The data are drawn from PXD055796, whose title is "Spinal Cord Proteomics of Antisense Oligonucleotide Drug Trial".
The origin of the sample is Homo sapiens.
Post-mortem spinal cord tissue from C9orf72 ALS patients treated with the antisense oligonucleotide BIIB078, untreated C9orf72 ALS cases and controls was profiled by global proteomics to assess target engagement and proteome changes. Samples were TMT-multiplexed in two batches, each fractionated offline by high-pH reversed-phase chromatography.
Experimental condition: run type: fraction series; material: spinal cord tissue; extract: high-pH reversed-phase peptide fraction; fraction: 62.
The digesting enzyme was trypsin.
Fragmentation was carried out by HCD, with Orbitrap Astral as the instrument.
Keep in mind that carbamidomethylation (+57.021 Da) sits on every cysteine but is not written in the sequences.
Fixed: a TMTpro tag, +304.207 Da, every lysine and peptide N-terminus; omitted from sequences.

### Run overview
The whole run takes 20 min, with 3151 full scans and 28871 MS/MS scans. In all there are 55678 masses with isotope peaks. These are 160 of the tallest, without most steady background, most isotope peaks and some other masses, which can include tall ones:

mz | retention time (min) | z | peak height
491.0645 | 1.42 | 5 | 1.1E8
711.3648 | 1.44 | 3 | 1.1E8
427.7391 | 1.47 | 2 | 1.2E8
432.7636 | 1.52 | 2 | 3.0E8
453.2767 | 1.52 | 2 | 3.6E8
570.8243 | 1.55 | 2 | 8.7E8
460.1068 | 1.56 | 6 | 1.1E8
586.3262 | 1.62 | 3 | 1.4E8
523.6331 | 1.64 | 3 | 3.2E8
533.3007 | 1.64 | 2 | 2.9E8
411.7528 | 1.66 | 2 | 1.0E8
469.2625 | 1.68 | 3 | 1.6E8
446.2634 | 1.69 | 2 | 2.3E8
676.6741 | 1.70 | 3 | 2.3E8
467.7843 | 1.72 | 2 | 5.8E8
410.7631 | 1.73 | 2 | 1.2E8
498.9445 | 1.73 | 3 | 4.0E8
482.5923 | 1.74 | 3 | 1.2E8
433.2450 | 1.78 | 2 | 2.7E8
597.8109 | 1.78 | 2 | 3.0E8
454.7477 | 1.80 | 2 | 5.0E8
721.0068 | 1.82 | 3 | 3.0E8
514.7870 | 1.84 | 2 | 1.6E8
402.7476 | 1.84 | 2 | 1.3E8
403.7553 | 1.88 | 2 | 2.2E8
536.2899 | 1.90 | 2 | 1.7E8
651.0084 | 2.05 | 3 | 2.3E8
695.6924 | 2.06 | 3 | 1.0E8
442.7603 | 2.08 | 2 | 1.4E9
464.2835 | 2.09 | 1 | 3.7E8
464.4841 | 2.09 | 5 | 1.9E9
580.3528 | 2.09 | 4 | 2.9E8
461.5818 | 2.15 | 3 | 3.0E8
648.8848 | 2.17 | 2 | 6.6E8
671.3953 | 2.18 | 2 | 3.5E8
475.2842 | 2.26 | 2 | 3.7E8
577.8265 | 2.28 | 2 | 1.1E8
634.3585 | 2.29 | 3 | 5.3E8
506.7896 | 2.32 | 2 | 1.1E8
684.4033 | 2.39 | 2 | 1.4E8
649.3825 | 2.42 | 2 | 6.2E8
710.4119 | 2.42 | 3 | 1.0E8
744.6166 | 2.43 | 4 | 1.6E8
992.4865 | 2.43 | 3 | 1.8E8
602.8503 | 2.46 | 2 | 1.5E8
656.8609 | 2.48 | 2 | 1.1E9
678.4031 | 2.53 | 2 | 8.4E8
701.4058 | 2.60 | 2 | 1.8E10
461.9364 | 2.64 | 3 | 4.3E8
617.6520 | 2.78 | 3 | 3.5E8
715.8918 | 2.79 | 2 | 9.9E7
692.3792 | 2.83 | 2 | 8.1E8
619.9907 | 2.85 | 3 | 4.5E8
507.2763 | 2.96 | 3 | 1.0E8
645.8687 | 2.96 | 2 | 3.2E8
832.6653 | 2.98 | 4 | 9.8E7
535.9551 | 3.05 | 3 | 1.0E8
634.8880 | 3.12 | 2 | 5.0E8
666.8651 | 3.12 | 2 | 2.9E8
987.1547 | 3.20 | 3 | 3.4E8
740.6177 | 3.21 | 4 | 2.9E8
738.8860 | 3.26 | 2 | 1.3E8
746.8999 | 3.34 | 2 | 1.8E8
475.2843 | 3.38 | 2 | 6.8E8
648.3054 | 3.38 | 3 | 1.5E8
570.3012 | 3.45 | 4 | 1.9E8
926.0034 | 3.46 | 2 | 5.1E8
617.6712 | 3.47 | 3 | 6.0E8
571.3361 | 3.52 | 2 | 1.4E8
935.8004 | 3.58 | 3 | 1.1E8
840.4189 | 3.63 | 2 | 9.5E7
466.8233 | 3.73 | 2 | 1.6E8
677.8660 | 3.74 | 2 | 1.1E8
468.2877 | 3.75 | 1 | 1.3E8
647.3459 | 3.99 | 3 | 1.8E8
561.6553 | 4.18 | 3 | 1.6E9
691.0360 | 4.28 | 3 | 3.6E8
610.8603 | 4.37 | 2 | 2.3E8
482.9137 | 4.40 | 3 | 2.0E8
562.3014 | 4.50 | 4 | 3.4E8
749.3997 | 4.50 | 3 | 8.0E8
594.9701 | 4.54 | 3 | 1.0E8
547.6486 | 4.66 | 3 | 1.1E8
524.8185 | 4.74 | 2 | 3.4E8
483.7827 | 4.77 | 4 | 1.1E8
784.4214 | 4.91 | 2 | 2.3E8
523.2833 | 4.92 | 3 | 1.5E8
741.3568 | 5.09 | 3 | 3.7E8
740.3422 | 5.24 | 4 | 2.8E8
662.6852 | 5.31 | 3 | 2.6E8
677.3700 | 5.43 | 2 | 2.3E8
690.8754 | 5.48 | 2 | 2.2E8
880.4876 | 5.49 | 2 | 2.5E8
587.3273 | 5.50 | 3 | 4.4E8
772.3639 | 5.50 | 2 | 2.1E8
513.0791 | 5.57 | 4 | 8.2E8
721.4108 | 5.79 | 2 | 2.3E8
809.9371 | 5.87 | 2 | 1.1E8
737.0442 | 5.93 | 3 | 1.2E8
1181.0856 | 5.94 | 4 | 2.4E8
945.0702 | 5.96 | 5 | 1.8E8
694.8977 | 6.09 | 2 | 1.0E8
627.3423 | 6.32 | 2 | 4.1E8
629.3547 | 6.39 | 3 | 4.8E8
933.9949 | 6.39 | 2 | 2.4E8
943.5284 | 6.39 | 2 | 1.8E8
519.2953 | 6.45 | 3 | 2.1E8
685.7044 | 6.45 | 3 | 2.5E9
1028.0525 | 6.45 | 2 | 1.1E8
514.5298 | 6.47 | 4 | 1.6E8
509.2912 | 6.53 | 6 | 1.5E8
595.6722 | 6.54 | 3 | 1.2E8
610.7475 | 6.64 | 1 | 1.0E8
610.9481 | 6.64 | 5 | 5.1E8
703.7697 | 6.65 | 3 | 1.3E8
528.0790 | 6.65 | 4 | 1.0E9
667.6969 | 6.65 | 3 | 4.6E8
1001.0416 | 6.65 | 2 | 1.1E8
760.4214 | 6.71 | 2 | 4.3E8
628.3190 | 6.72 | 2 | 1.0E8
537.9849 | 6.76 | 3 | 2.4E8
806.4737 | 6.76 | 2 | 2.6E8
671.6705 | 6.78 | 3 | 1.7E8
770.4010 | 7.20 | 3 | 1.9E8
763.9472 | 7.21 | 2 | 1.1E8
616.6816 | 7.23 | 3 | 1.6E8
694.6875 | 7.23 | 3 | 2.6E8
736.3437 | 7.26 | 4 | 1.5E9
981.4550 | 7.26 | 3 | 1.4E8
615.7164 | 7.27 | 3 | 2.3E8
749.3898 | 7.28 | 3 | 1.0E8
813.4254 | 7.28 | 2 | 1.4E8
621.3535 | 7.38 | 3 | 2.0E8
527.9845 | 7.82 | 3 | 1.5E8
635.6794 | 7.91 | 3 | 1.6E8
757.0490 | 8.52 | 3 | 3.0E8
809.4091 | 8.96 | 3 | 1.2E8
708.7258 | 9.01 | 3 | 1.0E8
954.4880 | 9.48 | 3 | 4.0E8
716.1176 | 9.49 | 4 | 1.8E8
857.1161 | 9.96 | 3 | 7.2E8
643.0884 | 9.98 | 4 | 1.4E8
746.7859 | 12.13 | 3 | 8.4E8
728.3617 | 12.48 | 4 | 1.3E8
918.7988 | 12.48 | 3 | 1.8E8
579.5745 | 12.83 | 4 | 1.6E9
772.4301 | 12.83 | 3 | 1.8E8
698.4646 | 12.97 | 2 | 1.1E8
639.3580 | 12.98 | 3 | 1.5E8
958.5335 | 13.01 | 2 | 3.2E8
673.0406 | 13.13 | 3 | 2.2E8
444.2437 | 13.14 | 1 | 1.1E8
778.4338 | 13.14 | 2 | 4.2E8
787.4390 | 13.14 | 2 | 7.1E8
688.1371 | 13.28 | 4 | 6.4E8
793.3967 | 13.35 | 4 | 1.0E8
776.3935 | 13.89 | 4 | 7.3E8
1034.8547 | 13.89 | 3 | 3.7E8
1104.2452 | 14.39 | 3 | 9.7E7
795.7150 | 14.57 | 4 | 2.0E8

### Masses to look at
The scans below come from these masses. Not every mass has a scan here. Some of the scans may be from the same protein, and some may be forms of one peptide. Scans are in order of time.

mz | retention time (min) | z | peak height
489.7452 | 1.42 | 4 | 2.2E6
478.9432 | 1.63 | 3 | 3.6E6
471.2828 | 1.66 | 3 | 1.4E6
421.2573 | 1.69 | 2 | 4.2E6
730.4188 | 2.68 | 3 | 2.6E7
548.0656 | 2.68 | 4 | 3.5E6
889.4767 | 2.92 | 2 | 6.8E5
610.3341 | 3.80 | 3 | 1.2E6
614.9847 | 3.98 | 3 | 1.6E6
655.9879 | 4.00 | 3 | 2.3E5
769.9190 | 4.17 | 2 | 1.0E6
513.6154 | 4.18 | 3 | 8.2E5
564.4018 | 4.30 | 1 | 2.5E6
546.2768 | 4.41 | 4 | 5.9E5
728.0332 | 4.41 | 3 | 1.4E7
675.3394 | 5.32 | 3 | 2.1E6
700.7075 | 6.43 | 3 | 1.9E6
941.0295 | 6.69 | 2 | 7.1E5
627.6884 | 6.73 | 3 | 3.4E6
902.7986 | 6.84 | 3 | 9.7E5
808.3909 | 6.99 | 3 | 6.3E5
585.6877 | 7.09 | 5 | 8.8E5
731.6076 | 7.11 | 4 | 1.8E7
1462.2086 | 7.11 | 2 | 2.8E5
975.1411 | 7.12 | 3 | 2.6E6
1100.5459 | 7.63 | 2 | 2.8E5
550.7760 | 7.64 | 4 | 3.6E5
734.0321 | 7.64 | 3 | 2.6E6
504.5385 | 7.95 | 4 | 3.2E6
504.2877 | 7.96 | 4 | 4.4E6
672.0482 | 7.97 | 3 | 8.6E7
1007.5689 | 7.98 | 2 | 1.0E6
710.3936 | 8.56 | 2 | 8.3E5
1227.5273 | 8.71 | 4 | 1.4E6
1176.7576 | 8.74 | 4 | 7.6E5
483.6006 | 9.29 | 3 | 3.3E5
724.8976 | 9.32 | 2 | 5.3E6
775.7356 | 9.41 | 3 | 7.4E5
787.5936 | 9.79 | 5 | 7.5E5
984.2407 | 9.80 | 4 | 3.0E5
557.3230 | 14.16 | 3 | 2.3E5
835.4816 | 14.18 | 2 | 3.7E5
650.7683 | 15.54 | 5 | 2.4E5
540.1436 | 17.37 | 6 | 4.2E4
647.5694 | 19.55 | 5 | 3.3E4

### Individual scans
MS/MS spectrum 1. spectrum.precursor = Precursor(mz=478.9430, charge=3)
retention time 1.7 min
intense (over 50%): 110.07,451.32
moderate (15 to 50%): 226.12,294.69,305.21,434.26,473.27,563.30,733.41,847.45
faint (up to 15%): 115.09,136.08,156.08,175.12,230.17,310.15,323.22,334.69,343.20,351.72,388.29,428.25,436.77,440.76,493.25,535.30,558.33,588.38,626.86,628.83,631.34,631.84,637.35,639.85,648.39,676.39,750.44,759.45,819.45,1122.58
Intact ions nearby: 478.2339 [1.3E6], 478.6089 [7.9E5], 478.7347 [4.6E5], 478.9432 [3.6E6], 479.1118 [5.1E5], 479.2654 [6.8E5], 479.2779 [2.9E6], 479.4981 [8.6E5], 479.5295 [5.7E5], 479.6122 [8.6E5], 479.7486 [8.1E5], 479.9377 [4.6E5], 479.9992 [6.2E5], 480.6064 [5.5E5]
Candidate peptides: {"EELGNHK": "secure"}
Source protein: 2',3'-cyclic-nucleotide 3'-phosphodiesterase (CNP, P09543)
Annotation: 451.32 y1 | 588.38 y2 | 294.69 y2++ | 351.72 y3++ | 759.45 y4 | 436.77 y5++ | 434.26 b1 | 563.30 b2 | 676.39 b3 | 733.41 b4 | 847.45 b5 | 343.20 y3-NH3++ | 428.25 y5-NH3++ | 535.30 a2 | 648.39 a3 | 819.45 a5 | 473.27 precursor-NH3+++ | 110.07 immonium H | 305.21 tag ion

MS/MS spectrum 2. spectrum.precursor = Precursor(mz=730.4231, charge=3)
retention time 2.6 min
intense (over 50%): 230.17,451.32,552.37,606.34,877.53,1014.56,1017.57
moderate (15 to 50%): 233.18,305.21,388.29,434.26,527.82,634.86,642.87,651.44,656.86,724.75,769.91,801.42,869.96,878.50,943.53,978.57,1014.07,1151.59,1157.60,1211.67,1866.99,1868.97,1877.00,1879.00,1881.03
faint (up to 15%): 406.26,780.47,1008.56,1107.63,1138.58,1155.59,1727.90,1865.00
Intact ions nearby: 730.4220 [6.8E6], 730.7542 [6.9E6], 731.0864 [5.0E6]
Candidate peptides: {"ESKEETPEVTK": "probable"}
Source protein: Microtubule-associated protein 1B (MAP1B, P46821)
Annotation: 451.32 y1 | 552.37 y2 | 651.44 y3 | 780.47 y4 | 877.53 y5 | 978.57 y6 | 1107.63 y7 | 878.50 y10++ | 434.26 b1 | 1211.67 b5 | 606.34 b5++ | 656.86 b6++ | 769.91 b8++ | 869.96 b10++ | 406.26 a1 | 724.75 precursor-NH3+++ | 305.21 tag ion

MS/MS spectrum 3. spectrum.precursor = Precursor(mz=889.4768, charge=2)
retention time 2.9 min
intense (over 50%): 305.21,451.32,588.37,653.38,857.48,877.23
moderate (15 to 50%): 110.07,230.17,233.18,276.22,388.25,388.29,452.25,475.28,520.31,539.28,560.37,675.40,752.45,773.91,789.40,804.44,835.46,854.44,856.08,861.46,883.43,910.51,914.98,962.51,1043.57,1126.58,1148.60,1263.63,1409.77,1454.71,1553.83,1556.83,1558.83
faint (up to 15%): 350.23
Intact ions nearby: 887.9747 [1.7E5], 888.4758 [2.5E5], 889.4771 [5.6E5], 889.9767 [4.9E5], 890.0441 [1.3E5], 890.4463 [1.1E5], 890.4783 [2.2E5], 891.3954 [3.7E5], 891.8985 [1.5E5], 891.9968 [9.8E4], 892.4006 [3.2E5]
Candidate peptides: {"M(+15.99)SISEGTVSDK": "secure"}
Source protein: Microtubule-associated protein 1B (MAP1B, P46821)
Annotation: 451.32 y1 | 653.38 y3 | 752.45 y4 | 910.51 y6 | 1126.58 y8 | 452.25 b1 | 539.28 b2 | 475.28 b2-CH4SO | 588.37 b3-CH4SO | 675.40 b4-CH4SO | 804.44 b5-CH4SO | 861.46 b6-CH4SO | 962.51 b7-CH4SO | 1263.63 b10-CH4SO | 857.48 precursor-CH4SO++ | 305.21 tag ion

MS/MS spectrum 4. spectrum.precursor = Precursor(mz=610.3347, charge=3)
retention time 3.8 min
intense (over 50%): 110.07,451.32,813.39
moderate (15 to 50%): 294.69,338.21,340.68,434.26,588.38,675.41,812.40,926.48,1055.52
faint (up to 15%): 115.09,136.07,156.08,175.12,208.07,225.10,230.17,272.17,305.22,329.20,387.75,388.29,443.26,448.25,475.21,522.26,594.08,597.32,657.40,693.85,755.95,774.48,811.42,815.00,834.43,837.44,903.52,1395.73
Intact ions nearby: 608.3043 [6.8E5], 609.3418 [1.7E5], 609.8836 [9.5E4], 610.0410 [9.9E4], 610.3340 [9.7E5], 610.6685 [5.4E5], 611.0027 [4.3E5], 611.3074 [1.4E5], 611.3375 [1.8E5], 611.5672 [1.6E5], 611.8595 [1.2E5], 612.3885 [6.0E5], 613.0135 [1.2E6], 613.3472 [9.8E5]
Candidate peptides: {"EYTDLEVSHK": "secure"}
Source protein: Reticulon-4 (RTN4, Q9NQC3)
Annotation: 451.32 y1 | 588.38 y2 | 294.69 y2++ | 675.41 y3 | 338.21 y3++ | 774.48 y4 | 903.52 y5 | 1395.73 y9 | 434.26 b1 | 597.32 b2 | 813.39 b4 | 926.48 b5 | 1055.52 b6 | 657.40 y3-H2O | 329.20 y3-H2O++ | 443.26 y5-H2O++ | 225.10 int(SH) | 110.07 immonium H | 136.07 immonium Y | 305.22 tag ion

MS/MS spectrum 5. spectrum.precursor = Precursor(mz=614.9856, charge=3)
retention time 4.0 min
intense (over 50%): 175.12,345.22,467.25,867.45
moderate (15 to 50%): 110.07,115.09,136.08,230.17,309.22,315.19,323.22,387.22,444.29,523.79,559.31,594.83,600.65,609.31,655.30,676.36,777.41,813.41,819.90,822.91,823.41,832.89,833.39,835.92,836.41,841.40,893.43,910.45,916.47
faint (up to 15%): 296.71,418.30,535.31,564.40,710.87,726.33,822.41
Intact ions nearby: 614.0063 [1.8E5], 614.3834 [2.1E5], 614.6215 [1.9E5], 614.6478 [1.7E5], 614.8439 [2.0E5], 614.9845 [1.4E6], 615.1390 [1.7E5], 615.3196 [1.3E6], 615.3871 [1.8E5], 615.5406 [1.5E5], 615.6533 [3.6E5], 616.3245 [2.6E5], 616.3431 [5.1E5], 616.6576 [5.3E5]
Candidate peptides: {"RLDEDLAAYCR(+0.98)R": "probable"}
Source protein: 2',3'-cyclic-nucleotide 3'-phosphodiesterase (CNP, P09543)
Annotation: 175.12 y1 | 655.30 y4 | 726.33 y5 | 910.45 y7 | 345.22 b3++ | 467.25 b5++ | 523.79 b6++ | 559.31 b7++ | 594.83 b8++ | 676.36 b9++ | 893.43 y7-NH3 | 916.47 b5-NH3 | 609.31 precursor-NH3+++ | 136.08 immonium Y

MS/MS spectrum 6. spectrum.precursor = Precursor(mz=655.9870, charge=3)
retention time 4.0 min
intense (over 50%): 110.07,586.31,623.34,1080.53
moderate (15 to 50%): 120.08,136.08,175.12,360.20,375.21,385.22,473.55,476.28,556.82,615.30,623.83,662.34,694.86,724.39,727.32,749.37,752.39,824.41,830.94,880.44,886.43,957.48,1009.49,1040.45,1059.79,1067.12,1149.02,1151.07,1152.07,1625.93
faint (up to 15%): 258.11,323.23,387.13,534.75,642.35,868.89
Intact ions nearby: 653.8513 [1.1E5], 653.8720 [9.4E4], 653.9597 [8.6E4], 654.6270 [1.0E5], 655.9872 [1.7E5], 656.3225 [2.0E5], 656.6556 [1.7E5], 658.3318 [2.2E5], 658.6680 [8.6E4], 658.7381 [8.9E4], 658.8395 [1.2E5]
Candidate peptides: {"GGGFEQEAHYPQWR": "secure"}
Source protein: Myotubularin-related protein 9 (MTMR9, Q96QG7)
Annotation: 175.12 y1 | 586.31 y4 | 749.37 y5 | 886.43 y6 | 957.48 y7 | 476.28 b3 | 623.34 b4 | 752.39 b5 | 880.44 b6 | 1009.49 b7 | 1080.53 b8 | 534.75 y8-H2O++ | 724.39 a5 | 258.11 int(EQ) | 110.07 immonium H | 120.08 immonium F | 136.08 immonium Y

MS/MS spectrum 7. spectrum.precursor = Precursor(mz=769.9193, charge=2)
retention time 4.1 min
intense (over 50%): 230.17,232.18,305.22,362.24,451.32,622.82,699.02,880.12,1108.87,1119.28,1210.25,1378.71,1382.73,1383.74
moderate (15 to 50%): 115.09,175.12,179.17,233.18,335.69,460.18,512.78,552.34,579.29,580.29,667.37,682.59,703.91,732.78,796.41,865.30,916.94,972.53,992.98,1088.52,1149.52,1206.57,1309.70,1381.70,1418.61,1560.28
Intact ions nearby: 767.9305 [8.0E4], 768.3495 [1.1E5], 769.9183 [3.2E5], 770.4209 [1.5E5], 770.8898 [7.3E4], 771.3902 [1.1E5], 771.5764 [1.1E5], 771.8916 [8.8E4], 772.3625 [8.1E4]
Candidate peptides: {"GAFSEEYK": "secure"}
Source protein: 2',3'-cyclic-nucleotide 3'-phosphodiesterase (CNP, P09543)
Annotation: 451.32 y1 | 362.24 b1 | 667.37 b4 | 796.41 b5 | 1088.52 b7 | 552.34 a3 | 305.22 tag ion

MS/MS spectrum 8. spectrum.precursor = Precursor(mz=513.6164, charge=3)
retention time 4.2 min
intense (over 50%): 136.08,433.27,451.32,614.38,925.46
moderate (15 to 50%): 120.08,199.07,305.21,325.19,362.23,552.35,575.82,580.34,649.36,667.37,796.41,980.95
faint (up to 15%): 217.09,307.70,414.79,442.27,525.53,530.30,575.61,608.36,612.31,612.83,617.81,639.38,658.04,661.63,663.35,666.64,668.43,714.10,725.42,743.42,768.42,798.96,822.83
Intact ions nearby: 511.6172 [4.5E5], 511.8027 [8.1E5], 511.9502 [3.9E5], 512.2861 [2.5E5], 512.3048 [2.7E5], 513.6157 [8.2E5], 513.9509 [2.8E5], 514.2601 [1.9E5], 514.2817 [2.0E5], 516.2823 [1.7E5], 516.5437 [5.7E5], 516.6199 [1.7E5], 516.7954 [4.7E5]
Same neutral mass as scan 7, in a different charge state and at about the same time. Shared peaks include that scan's b1, b4, b5 and y1.
Candidate peptides: {"GAFSEEYK": "secure"}
Source protein: 2',3'-cyclic-nucleotide 3'-phosphodiesterase (CNP, P09543)
Annotation: 451.32 y1 | 614.38 y2 | 307.70 y2++ | 743.42 y3 | 362.23 b1 | 433.27 b2 | 580.34 b3 | 667.37 b4 | 796.41 b5 | 925.46 b6 | 725.42 y3-H2O | 649.36 b4-H2O | 552.35 a3 | 639.38 a4 | 768.42 a5 | 120.08 immonium F | 136.08 immonium Y | 305.21 tag ion

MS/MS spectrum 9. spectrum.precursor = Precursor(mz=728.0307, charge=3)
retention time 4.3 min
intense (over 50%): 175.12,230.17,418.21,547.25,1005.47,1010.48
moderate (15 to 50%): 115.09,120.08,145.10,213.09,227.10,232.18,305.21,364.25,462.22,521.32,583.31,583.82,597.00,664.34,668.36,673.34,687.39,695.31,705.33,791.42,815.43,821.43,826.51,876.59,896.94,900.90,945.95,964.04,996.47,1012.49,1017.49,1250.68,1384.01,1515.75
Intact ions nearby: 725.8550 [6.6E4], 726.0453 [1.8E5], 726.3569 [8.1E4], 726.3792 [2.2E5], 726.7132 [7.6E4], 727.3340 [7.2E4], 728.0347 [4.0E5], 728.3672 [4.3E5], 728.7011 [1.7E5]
Candidate peptides: {"SFEFSDAKDENER": "secure"}
Source protein: Microtubule-associated protein 1B (MAP1B, P46821)
Annotation: 175.12 y1 | 418.21 y3 | 547.25 y4 | 583.31 y7++ | 668.36 b3 | 815.43 b4 | 1017.49 b6 | 364.25 a1 | 791.42 int(KDEN) | 120.08 immonium F | 305.21 tag ion

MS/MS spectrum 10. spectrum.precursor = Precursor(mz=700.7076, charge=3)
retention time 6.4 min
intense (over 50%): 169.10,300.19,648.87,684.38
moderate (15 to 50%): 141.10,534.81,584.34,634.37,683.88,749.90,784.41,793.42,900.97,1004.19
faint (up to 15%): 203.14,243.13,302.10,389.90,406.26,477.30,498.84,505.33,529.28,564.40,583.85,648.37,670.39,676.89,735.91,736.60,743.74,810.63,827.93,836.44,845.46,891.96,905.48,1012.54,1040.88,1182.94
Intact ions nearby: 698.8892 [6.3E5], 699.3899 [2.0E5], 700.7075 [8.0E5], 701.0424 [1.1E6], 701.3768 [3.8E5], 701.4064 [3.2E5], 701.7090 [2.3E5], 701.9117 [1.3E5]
Candidate peptides: {"KTDDVEAMSSQPAL": "secure"}
Source protein: Microtubule-associated protein 1B (MAP1B, P46821)
Annotation: 203.14 y2 | 300.19 y3 | 477.30 b3++ | 534.81 b4++ | 584.34 b5++ | 648.87 b6++ | 684.38 b7++ | 749.90 b8++ | 793.42 b9++ | 900.97 b11++ | 784.41 b9-H2O++ | 827.93 b10-H2O++ | 891.96 b11-H2O++ | 141.10 int(PA-CO) | 169.10 int(PA)

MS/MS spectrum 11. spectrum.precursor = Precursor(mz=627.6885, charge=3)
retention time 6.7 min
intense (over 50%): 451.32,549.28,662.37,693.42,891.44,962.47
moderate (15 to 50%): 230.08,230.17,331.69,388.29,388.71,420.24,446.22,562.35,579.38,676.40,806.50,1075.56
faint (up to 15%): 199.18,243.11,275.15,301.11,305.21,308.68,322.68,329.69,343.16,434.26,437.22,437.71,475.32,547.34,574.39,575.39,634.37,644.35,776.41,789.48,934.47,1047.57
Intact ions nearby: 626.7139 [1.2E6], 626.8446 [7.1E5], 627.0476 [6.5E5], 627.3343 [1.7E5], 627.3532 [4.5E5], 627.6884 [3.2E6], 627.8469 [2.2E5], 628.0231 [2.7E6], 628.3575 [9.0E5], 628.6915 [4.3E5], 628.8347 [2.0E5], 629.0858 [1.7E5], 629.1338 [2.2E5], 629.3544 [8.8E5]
Candidate peptides: {"DEINDALINQK": "secure"}
Source protein: Serine/threonine-protein kinase MARK1 (MARK1, Q9P0L2)
Annotation: 451.32 y1 | 579.38 y2 | 693.42 y3 | 806.50 y4 | 420.24 b1 | 549.28 b2 | 662.37 b3 | 776.41 b4 | 891.44 b5 | 962.47 b6 | 1075.56 b7 | 562.35 y2-NH3 | 676.40 y3-NH3 | 789.48 y4-NH3 | 644.35 b3-H2O | 634.37 a3 | 934.47 a6 | 1047.57 a7 | 230.08 int(ND) | 243.11 int(NQ) | 301.11 int(NDA) | 343.16 int(IND) | 305.21 tag ion

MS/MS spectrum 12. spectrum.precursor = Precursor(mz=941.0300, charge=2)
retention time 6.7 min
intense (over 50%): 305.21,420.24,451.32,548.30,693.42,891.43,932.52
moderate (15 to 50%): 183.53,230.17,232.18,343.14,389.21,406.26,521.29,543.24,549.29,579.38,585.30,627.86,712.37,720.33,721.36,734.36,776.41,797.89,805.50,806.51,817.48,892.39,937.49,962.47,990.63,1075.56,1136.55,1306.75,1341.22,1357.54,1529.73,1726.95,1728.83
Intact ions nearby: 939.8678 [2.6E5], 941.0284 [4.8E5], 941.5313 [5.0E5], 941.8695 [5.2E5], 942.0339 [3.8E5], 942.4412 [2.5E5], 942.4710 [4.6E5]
The same neutral mass as scan 11, at another charge and at about the same time. Recurring here: scan 11's b4, b5, b6, b7, y1, y2, y3 and y4.
Candidate peptides: {"DEINDALINQK": "secure"}
Source protein: Serine/threonine-protein kinase MARK1 (MARK1, Q9P0L2)
Annotation: 451.32 y1 | 579.38 y2 | 693.42 y3 | 806.51 y4 | 990.63 y6 | 420.24 b1 | 549.29 b2 | 776.41 b4 | 891.43 b5 | 962.47 b6 | 1075.56 b7 | 521.29 a2 | 932.52 precursor-NH3++ | 305.21 tag ion

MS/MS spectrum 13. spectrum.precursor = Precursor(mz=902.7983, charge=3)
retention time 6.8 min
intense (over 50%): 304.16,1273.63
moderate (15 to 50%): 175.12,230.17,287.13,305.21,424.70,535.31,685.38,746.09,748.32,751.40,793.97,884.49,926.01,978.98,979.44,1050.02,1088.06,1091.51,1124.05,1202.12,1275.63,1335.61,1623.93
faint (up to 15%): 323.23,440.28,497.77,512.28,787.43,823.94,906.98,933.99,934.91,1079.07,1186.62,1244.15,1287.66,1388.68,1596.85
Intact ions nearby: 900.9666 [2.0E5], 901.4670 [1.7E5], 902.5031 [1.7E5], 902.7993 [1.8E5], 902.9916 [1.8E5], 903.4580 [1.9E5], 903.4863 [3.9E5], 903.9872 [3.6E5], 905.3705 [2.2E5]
Candidate peptides: {"KTDDVEAMSSQPALALDER plus a sodium ion in place of a proton (+21.982 Da), site not determined": "uncertain"}
Source protein: Microtubule-associated protein 1B (MAP1B, P46821), if the peptide is right
Annotation: 175.12 y1 | 304.16 y2 | 787.43 y7 | 884.49 y8 | 1388.68 y13 | 934.91 y17++ | 1088.06 b15++ | 1202.12 b17++ | 287.13 y2-NH3 | 497.77 y9-H2O++ | 1079.07 b15-H2O++ | 305.21 tag ion

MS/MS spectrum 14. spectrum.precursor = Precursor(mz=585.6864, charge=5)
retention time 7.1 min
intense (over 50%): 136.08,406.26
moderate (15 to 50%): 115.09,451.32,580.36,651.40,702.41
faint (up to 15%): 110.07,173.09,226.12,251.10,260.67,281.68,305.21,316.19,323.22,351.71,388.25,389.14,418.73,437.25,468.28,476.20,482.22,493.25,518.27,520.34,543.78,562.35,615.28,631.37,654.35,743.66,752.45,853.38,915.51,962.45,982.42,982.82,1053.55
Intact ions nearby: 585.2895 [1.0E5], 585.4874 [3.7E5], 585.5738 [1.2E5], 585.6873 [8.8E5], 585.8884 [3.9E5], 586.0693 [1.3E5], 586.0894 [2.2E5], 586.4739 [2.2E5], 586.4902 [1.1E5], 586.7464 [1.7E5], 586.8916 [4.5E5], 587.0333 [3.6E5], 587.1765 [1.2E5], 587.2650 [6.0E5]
Candidate peptides: {"TPQASTYSYETSDLCYTAEK as its M+1 isotope": "probable"}
Source protein: Microtubule-associated protein 1B (MAP1B, P46821)
Annotation: 451.32 y1 | 580.36 y2 | 651.40 y3 | 752.45 y4 | 915.51 y5 | 406.26 b1 | 631.37 b3 | 702.41 b4 | 1053.55 b7 | 562.35 y2-H2O | 281.68 y2-H2O++ | 173.09 int(TA) | 226.12 int(PQ) | 251.10 int(YS) | 136.08 immonium Y | 305.21 tag ion

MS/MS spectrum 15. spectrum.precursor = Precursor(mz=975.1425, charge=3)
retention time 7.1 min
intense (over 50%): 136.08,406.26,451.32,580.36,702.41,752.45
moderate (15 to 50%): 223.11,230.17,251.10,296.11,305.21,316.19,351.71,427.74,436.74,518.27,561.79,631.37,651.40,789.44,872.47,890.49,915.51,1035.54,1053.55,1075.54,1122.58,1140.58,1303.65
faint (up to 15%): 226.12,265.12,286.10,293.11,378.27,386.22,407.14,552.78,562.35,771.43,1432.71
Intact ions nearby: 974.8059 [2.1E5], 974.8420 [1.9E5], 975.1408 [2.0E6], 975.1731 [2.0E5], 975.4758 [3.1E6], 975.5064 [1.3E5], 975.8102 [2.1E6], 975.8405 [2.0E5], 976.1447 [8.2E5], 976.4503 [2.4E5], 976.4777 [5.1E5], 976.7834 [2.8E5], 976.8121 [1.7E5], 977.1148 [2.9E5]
Candidate peptides: {"TPQASTYSYETSDLCYTAEK": "secure"}
Source protein: Microtubule-associated protein 1B (MAP1B, P46821)
Annotation: 451.32 y1 | 580.36 y2 | 651.40 y3 | 752.45 y4 | 915.51 y5 | 1075.54 y6 | 406.26 b1 | 631.37 b3 | 702.41 b4 | 789.44 b5 | 890.49 b6 | 1053.55 b7 | 1140.58 b8 | 1303.65 b9 | 1432.71 b10 | 562.35 y2-H2O | 771.43 b5-H2O | 872.47 b6-H2O | 1035.54 b7-H2O | 1122.58 b8-H2O | 378.27 a1 | 223.11 int(YS-CO) | 226.12 int(PQ) | 251.10 int(YS) | 265.12 int(TY) | 293.11 int(YE) | 136.08 immonium Y | 305.21 tag ion

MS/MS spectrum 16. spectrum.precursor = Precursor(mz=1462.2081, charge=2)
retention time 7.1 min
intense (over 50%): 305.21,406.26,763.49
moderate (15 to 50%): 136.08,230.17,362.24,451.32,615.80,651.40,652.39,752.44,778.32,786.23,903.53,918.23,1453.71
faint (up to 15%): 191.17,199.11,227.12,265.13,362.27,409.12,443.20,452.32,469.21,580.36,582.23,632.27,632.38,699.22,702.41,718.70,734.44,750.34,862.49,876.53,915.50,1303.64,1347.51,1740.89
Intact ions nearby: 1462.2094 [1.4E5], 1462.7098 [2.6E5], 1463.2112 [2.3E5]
Same neutral mass as scan 15, in a different charge state and at about the same time. Shared peaks include that scan's b1, b4, b9, y1, y2, y3, y4 and y5.
Candidate peptides: {"TPQASTYSYETSDLCYTAEK": "probable"}
Source protein: Microtubule-associated protein 1B (MAP1B, P46821)
Annotation: 451.32 y1 | 580.36 y2 | 651.40 y3 | 752.44 y4 | 915.50 y5 | 406.26 b1 | 702.41 b4 | 1303.64 b9 | 734.44 y4-H2O | 1453.71 precursor-NH3++ | 136.08 immonium Y | 305.21 tag ion

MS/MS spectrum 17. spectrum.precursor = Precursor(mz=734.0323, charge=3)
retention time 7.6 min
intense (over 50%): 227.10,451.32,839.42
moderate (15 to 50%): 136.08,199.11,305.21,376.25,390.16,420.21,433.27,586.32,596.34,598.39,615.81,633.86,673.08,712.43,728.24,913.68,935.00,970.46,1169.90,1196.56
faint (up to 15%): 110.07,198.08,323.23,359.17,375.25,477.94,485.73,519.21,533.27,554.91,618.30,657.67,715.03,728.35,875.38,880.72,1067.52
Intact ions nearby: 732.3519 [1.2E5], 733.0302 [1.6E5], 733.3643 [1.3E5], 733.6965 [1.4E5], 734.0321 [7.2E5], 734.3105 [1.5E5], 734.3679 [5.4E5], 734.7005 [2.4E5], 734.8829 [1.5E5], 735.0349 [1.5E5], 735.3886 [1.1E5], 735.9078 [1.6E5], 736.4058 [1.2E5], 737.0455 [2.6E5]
Candidate peptides: {"AGYQDMPEYENFK": "secure"}
Source protein: Protein transport protein Sec23B (SEC23B, Q15437)
Annotation: 451.32 y1 | 598.39 y2 | 712.43 y3 | 615.81 y7++ | 376.25 b1 | 433.27 b2 | 596.34 b3 | 839.42 b5 | 970.46 b6 | 1067.52 b7 | 1196.56 b8 | 728.35 precursor-NH3+++ | 199.11 int(PE-CO) | 227.10 int(PE) | 136.08 immonium Y | 305.21 tag ion

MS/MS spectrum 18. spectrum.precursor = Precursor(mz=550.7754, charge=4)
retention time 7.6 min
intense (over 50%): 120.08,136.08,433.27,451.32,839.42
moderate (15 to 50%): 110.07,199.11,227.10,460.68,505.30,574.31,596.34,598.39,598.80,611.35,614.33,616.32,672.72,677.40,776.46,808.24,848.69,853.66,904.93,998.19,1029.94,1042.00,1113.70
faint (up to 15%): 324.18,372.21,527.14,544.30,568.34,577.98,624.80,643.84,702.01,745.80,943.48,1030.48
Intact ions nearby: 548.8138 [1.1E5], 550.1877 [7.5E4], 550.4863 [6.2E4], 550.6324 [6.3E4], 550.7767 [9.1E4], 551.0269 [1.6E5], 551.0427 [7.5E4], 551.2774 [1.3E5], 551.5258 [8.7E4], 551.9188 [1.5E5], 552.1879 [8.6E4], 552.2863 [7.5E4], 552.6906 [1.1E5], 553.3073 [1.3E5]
Same neutral mass as scan 17, in a different charge state and at about the same time. The peaks in common include scan 17's b2, b3, b5, y1 and y2.
Candidate peptides: {"AGYQDMPEYENFK": "probable"}
Source protein: Protein transport protein Sec23B (SEC23B, Q15437)
Annotation: 451.32 y1 | 598.39 y2 | 433.27 b2 | 596.34 b3 | 839.42 b5 | 568.34 a3 | 199.11 int(PE-CO) | 227.10 int(PE) | 120.08 immonium F | 136.08 immonium Y

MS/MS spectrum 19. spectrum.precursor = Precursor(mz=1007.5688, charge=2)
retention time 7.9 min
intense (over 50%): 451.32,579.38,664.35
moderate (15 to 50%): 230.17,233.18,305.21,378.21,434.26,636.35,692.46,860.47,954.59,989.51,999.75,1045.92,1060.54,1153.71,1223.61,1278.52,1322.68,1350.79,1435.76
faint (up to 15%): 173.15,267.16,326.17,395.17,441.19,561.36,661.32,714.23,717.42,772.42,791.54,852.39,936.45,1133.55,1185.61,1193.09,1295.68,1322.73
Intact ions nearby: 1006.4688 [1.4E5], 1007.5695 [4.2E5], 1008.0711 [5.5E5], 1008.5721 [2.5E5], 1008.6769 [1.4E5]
Candidate peptides: {"ETEPVEAYVIQK": "secure"}
Source protein: Microtubule-associated protein 1B (MAP1B, P46821)
Annotation: 451.32 y1 | 692.46 y3 | 954.59 y5 | 1350.79 y9 | 434.26 b1 | 664.35 b3 | 860.47 b5 | 989.51 b6 | 1060.54 b7 | 1223.61 b8 | 1322.68 b9 | 1435.76 b10 | 561.36 y2-H2O | 636.35 a3 | 326.17 int(EPV) | 305.21 tag ion

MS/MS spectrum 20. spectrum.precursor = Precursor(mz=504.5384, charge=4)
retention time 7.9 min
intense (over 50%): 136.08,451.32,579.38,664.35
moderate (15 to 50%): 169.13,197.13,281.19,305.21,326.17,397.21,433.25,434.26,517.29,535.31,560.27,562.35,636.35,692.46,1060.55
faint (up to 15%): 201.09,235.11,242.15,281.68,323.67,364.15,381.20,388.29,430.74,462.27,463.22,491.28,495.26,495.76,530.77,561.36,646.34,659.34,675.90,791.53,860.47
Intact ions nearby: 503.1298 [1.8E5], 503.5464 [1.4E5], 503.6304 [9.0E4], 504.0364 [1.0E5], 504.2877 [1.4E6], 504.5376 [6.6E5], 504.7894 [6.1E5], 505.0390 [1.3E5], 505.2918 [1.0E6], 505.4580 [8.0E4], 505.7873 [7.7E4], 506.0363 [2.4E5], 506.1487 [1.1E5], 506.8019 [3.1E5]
Candidate peptides: {"ETEPVEAYVIQK as its M+1 isotope": "secure"}
Source protein: Microtubule-associated protein 1B (MAP1B, P46821)
Annotation: 451.32 y1 | 579.38 y2 | 692.46 y3 | 791.53 y4 | 675.90 y9++ | 434.26 b1 | 535.31 b2 | 664.35 b3 | 860.47 b5 | 1060.55 b7 | 561.36 y2-H2O | 562.35 y2-NH3 | 281.68 y2-NH3++ | 517.29 b2-H2O | 646.34 b3-H2O | 636.35 a3 | 169.13 int(PV-CO) | 197.13 int(PV) | 201.09 int(EA) | 235.11 int(AY) | 242.15 int(IQ) | 326.17 int(EPV) | 364.15 int(EAY) | 397.21 int(PVEA) | 463.22 int(VEAY) | 560.27 int(PVEAY) | 659.34 int(PVEAYV) | 136.08 immonium Y | 305.21 tag ion

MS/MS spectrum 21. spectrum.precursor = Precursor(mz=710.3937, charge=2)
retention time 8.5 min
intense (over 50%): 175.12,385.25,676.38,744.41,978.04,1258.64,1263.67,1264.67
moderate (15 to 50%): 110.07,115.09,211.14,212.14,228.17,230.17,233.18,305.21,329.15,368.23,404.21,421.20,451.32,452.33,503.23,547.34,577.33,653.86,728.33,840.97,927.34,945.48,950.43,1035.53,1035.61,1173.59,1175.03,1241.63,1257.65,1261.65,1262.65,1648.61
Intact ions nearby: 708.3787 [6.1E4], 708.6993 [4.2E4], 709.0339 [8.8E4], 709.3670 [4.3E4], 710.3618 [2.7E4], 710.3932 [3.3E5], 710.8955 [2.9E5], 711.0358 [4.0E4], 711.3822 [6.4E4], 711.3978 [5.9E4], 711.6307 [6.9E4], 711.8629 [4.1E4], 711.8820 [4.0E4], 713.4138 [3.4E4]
Candidate peptides: {"IEEMVEPLR": "secure"}
Source protein: UDP-glucuronic acid decarboxylase 1 (UXS1, Q8NBZ7)
Annotation: 175.12 y1 | 385.25 y3 | 744.41 y6 | 547.34 b2 | 676.38 b3 | 1035.53 b6 | 368.23 y3-NH3 | 305.21 tag ion

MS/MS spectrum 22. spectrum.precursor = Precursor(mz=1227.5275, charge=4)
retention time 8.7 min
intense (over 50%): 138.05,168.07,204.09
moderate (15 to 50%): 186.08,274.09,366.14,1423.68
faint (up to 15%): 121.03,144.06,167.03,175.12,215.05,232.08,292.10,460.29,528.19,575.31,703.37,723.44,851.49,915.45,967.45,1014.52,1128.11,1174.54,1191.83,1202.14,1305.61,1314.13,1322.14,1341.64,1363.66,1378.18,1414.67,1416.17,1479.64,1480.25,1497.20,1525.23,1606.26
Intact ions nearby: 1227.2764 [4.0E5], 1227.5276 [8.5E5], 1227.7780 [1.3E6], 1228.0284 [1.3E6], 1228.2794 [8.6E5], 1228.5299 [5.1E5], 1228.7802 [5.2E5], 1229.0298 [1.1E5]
Candidate peptides: {"GLTFQQNASSMCVPDQDTAIR with an N-glycan of about 2264 Da, composition not settled": "probable"}
Source protein: Immunoglobulin heavy constant mu (IGHM, P01871) (or a close relative)
Annotation: 175.12 y1 | 460.29 y4 | 575.31 y5 | 703.37 y6 | 915.45 y8 | 1014.52 y9 | 1174.54 y10 | 1479.64 y13 | 723.44 b4 | 851.49 b5 | 138.05 ox HexNAc fragment | 144.06 ox HexNAc fragment | 168.07 ox HexNAc-2H2O | 186.08 ox HexNAc-H2O | 204.09 ox HexNAc | 366.14 ox HexHexNAc | 528.19 ox Hex2HexNAc | 1322.14 Y0++ | 1423.68 Y1++ | 1525.23 Y2++ | 1606.26 Y3++

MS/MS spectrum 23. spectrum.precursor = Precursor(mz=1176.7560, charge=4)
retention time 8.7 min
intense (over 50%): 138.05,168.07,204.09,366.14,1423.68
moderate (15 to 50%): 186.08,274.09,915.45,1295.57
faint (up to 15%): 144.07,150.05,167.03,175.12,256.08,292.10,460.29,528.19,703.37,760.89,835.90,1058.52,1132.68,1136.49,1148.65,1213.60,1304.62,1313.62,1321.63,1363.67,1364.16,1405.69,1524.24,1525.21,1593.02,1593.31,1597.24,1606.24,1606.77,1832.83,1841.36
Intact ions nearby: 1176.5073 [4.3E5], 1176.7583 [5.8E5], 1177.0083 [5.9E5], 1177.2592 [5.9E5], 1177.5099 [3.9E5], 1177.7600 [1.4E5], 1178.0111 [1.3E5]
Candidate peptides: {"GLTFQQNASSMCVPDQDTAIR carrying about 2061 Da of N-glycan of unsettled composition": "probable"}
Source protein: Immunoglobulin heavy constant mu (IGHM, P01871) (or a close relative)
Annotation: 175.12 y1 | 460.29 y4 | 703.37 y6 | 915.45 y8 | 138.05 ox HexNAc fragment | 144.07 ox HexNAc fragment | 168.07 ox HexNAc-2H2O | 186.08 ox HexNAc-H2O | 204.09 ox HexNAc | 366.14 ox HexHexNAc | 528.19 ox Hex2HexNAc | 1423.68 Y1++ | 1525.21 Y2++ | 1606.24 Y3++

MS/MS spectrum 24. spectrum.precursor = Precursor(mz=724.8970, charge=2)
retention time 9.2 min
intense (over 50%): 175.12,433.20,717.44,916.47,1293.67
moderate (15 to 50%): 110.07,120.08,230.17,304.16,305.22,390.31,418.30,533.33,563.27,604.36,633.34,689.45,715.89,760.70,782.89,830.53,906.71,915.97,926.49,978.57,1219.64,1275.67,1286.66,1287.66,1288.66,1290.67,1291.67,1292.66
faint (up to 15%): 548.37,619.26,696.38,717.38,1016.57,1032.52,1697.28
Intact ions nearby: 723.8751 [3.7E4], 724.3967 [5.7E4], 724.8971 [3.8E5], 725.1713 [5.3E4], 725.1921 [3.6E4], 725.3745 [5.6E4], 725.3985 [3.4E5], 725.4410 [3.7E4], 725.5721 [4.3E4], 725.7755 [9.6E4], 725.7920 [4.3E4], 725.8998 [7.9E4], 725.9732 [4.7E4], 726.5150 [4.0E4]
Candidate peptides: {"LDALLADEER": "secure"}
Source protein: Tumor necrosis factor receptor type 1-associated DEATH domain protein (TRADD, Q15628)
Annotation: 175.12 y1 | 304.16 y2 | 433.20 y3 | 619.26 y5 | 916.47 y8 | 418.30 b1 | 533.33 b2 | 604.36 b3 | 717.44 b4 | 830.53 b5 | 390.31 a1 | 689.45 a4 | 715.89 precursor-H2O++ | 305.22 tag ion

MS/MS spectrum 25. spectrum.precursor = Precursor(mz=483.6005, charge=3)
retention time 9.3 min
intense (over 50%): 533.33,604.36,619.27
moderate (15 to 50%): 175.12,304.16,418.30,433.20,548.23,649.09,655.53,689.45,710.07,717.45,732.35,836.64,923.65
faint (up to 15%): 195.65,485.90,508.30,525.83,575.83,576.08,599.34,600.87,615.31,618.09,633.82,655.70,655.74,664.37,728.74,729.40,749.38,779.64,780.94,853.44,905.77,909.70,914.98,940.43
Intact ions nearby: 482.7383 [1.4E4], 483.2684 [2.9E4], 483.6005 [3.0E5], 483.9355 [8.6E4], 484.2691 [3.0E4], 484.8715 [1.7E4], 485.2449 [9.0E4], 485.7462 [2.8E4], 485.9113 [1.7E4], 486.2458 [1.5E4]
Same neutral mass as scan 24, at another charge and at about the same time. Shared peaks include scan 24's b1, b2, b3, b4, y1, y2, y3 and y5.
Candidate peptides: {"LDALLADEER": "secure"}
Source protein: Tumor necrosis factor receptor type 1-associated DEATH domain protein (TRADD, Q15628)
Annotation: 175.12 y1 | 304.16 y2 | 433.20 y3 | 548.23 y4 | 619.27 y5 | 732.35 y6 | 418.30 b1 | 533.33 b2 | 604.36 b3 | 717.45 b4 | 689.45 a4

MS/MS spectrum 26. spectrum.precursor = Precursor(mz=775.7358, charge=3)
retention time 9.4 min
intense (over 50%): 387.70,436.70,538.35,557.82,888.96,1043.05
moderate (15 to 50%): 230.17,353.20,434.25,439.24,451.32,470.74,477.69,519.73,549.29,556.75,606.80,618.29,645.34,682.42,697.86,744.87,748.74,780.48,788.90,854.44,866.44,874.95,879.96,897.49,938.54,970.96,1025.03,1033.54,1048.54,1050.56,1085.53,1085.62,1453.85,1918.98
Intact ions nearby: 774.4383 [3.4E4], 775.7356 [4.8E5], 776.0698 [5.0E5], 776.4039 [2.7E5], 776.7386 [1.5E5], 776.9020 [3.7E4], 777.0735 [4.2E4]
Candidate peptides: {"EDRS(+79.97)PSAIFSAELSK": "secure"}
Source protein: Reticulon-4 (RTN4, Q9NQC3)
Annotation: 451.32 y1 | 538.35 y2 | 780.48 y4 | 938.54 y6 | 1085.62 y7 | 1453.85 y11 | 888.96 y13++ | 434.25 b1 | 549.29 b2 | 353.20 b3++ | 436.70 b4++ | 879.96 y13-H2O++ | 897.49 y14-H3PO4++ | 387.70 b4-H3PO4++ | 519.73 b6-H2O++ | 645.34 b9-H3PO4++ | 788.90 b12-H3PO4++

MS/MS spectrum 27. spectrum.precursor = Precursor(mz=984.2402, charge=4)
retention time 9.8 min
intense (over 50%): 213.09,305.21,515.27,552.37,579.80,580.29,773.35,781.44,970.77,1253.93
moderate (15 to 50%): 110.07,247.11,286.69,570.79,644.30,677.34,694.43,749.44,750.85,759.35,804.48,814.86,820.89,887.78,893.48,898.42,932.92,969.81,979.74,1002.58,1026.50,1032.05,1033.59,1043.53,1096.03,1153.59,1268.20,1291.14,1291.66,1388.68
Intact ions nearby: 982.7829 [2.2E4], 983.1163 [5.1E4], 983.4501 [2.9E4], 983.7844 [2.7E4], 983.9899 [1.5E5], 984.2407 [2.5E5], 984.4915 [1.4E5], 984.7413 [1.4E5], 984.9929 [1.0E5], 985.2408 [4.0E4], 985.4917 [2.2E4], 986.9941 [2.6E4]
Candidate peptides: {"WMNVGHEEEELKPYTEPDPDFNDTK as its M+1 isotope": "probable"}
Source protein: Serine/threonine-protein kinase MARK1 (MARK1, Q9P0L2)
Annotation: 552.37 y2 | 781.44 y4 | 1043.53 y6 | 570.79 y7++ | 515.27 b6++ | 644.30 b8++ | 773.35 b10++ | 1291.14 b16++ | 1026.50 y6-NH3 | 820.89 b11-H2O++ | 1388.68 b18-NH3++ | 979.74 precursor-NH3++++ | 804.48 int(EELK) | 110.07 immonium H | 305.21 tag ion

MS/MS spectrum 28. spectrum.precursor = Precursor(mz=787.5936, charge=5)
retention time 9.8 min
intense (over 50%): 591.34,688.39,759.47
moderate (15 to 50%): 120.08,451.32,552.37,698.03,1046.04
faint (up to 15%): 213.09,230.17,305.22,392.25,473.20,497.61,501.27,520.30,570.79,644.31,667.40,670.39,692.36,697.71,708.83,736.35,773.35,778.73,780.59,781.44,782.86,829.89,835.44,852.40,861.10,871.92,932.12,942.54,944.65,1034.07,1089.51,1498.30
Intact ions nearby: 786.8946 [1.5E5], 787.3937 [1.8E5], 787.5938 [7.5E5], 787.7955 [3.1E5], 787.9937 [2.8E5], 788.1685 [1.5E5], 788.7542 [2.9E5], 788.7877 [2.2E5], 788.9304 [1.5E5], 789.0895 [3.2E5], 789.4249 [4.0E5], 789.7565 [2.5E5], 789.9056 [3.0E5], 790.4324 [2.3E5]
Candidate peptides: {"WMNVGHEEEELKPYTEPDPDFNDTK as its M+1 isotope": "secure"}
Source protein: Serine/threonine-protein kinase MARK1 (MARK1, Q9P0L2)
Annotation: 451.32 y1 | 552.37 y2 | 667.40 y3 | 781.44 y4 | 570.79 y7++ | 835.44 b4 | 644.31 b8++ | 708.83 b9++ | 773.35 b10++ | 829.89 b11++ | 1046.04 b12++ | 697.71 b12+++ | 861.10 b16+++ | 1089.51 b22+++ | 782.86 y11-H2O++ | 120.08 immonium F

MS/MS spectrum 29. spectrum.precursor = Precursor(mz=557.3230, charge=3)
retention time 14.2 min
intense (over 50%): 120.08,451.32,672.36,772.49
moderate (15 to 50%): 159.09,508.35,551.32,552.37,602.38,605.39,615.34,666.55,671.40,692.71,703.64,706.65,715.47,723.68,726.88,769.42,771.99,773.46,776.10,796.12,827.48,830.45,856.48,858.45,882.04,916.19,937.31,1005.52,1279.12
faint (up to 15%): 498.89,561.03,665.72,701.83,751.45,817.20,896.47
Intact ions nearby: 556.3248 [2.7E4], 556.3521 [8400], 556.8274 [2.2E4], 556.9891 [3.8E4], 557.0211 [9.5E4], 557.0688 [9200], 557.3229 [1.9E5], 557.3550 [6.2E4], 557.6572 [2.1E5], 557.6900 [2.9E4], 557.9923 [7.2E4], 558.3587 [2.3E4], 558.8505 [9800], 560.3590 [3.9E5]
Candidate peptides: {"YFGWFLTK": "secure"}
Source protein: 2',3'-cyclic-nucleotide 3'-phosphodiesterase (CNP, P09543)
Annotation: 451.32 y1 | 552.37 y2 | 615.34 b2 | 672.36 b3 | 858.45 b4 | 1005.52 b5 | 830.45 a4 | 551.32 precursor-H2O+++ | 120.08 immonium F | 159.09 immonium W

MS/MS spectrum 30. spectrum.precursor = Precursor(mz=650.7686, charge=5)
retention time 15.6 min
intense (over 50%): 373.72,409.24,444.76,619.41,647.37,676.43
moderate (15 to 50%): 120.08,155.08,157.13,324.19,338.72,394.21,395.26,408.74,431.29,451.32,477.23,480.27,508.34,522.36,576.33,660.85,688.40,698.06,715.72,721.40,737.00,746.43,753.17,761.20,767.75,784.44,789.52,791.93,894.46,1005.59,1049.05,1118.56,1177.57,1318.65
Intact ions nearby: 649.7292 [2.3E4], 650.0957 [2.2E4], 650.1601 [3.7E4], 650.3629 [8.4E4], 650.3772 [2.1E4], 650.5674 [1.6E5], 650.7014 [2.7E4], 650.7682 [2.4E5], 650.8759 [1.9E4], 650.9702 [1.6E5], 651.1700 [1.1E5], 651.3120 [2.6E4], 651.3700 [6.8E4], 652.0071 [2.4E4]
Candidate peptides: {"AAEAVAAAVGTGATTAAVM(+15.99)AAAGIAAIGPAK as its M+1 isotope": "probable"}
Source protein: Microtubule-associated protein 1B (MAP1B, P46821)
Annotation: 451.32 y1 | 522.36 y2 | 619.41 y3 | 676.43 y4 | 338.72 y4++ | 789.52 y5 | 395.26 y5++ | 576.33 b3 | 647.37 b4 | 746.43 b5

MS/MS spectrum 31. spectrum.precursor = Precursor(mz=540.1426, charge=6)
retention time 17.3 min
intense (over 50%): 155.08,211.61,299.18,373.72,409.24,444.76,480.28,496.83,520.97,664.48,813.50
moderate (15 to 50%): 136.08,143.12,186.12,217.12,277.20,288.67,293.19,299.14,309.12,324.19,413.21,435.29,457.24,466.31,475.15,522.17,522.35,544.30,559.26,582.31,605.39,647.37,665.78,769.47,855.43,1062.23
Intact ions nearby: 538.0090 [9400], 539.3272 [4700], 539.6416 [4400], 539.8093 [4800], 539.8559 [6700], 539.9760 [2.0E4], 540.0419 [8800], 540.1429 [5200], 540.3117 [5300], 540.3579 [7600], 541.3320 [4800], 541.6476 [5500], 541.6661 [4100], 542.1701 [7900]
Candidate peptides: {"AAEAVAAAVGTGATTAAVMAAAGIAAIGPAK as its M+3 isotope": "uncertain"}
Source protein: Microtubule-associated protein 1B (MAP1B, P46821), if the peptide is right
Annotation: 522.35 y2 | 647.37 b4

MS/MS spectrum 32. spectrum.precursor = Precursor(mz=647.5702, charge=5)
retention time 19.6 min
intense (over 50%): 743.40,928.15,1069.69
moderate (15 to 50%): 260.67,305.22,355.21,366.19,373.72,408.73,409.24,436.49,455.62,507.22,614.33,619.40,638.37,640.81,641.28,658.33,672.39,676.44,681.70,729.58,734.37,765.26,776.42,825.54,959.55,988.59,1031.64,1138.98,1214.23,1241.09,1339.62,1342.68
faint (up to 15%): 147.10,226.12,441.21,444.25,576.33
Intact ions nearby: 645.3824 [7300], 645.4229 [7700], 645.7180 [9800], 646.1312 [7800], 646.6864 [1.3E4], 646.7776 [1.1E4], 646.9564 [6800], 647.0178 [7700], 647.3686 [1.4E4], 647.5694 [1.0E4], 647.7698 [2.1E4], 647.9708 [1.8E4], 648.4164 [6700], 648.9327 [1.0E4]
Candidate peptides: {"AAEAVAAAVGTGATTAAVMAAAGIAAIGPAK as its M+1 isotope": "uncertain"}
Source protein: Microtubule-associated protein 1B (MAP1B, P46821), if the peptide is right
Annotation: 619.40 y3 | 676.44 y4 | 576.33 b3 | 959.55 b8

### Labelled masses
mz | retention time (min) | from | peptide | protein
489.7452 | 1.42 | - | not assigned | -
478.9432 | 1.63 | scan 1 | EELGNHK | CNP
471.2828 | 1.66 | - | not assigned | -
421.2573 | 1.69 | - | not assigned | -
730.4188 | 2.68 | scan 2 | ESKEETPEVTK | MAP1B
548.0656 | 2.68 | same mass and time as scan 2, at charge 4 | ESKEETPEVTK | MAP1B
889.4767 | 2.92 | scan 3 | M(+15.99)SISEGTVSDK | MAP1B
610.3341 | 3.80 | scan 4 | EYTDLEVSHK | RTN4
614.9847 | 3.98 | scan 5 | RLDEDLAAYCR(+0.98)R | CNP
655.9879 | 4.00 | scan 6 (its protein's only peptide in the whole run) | GGGFEQEAHYPQWR | MTMR9 (rests on one peptide)
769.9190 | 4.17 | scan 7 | GAFSEEYK | CNP
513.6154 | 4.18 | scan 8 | GAFSEEYK | CNP
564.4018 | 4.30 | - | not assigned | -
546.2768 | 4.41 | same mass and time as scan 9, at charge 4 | SFEFSDAKDENER | MAP1B
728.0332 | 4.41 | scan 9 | SFEFSDAKDENER | MAP1B
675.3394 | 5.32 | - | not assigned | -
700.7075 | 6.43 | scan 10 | KTDDVEAMSSQPAL | MAP1B
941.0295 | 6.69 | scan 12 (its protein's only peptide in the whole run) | DEINDALINQK | MARK1 (rests on one peptide)
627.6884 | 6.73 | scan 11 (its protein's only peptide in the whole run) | DEINDALINQK | MARK1 (rests on one peptide)
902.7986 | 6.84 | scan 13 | KTDDVEAMSSQPALALDER with a sodium ion in place of a proton (+21.982 Da) (unlocalised) (only a guess) | MAP1B, if the peptide is right
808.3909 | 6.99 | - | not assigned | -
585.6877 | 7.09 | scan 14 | TPQASTYSYETSDLCYTAEK as its M+1 isotope | MAP1B
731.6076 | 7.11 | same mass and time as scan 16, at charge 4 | TPQASTYSYETSDLCYTAEK | MAP1B
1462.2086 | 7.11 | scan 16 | TPQASTYSYETSDLCYTAEK | MAP1B
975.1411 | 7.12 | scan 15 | TPQASTYSYETSDLCYTAEK | MAP1B
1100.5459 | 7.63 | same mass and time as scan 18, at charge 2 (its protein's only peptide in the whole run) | AGYQDMPEYENFK | SEC23B (rests on one peptide)
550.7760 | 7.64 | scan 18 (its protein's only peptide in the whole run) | AGYQDMPEYENFK | SEC23B (rests on one peptide)
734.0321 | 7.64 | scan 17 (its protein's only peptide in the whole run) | AGYQDMPEYENFK | SEC23B (rests on one peptide)
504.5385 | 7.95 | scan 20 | ETEPVEAYVIQK as its M+1 isotope | MAP1B
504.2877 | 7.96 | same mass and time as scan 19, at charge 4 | ETEPVEAYVIQK | MAP1B
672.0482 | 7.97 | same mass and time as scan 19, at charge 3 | ETEPVEAYVIQK | MAP1B
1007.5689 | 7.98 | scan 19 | ETEPVEAYVIQK | MAP1B
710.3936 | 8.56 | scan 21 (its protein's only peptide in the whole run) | IEEMVEPLR | UXS1 (rests on one peptide)
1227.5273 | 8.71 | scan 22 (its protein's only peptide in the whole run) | GLTFQQNASSMCVPDQDTAIR carrying about 2264 Da of N-glycan of unsettled composition | IGHM (or a close relative) (rests on one peptide)
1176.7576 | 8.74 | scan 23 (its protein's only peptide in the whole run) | GLTFQQNASSMCVPDQDTAIR with an N-glycan of about 2061 Da, composition not settled | IGHM (or a close relative) (rests on one peptide)
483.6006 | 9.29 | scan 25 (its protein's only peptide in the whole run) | LDALLADEER | TRADD (rests on one peptide)
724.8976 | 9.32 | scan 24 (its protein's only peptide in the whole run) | LDALLADEER | TRADD (rests on one peptide)
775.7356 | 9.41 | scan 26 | EDRS(+79.97)PSAIFSAELSK | RTN4
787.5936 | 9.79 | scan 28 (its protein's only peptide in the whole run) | WMNVGHEEEELKPYTEPDPDFNDTK as its M+1 isotope | MARK1 (rests on one peptide)
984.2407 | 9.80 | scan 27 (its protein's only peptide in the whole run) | WMNVGHEEEELKPYTEPDPDFNDTK as its M+1 isotope | MARK1 (rests on one peptide)
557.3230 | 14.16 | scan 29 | YFGWFLTK | CNP
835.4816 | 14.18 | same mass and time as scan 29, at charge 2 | YFGWFLTK | CNP
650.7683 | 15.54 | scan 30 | AAEAVAAAVGTGATTAAVM(+15.99)AAAGIAAIGPAK as its M+1 isotope | MAP1B
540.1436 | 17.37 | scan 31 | AAEAVAAAVGTGATTAAVMAAAGIAAIGPAK as its M+3 isotope (uncertain) | MAP1B, if the peptide is right
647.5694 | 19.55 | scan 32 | AAEAVAAAVGTGATTAAVMAAAGIAAIGPAK as its M+1 isotope (uncertain) | MAP1B, if the peptide is right

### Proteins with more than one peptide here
- Scans 1, 5, 7, 8 and 29: 4 peptides of 2',3'-cyclic-nucleotide 3'-phosphodiesterase (CNP, P09543). These scans cover residues 94-113, 189-196 and 211-217 of its 421 residues.
- Scans 2, 3, 9, 10, 14, 15, 16, 19, 20 and 30: 7 peptides of Microtubule-associated protein 1B (MAP1B, P46821). These scans cover residues 560-570, 791-821, 869-880, 1362-1374, 1477-1490, 1519-1529 and 2051-2070 of its 2468 residues. Scans 13, 31 and 32 may belong here too.
- Scans 4 and 26: 2 peptides of Reticulon-4 (RTN4, Q9NQC3). These scans cover residues 888-897 and 988-1002 of its 1192 residues.
- Scans 11, 12, 27 and 28: 2 peptides of Serine/threonine-protein kinase MARK1 (MARK1, Q9P0L2). These scans cover residues 310-334 and 347-357 of its 795 residues.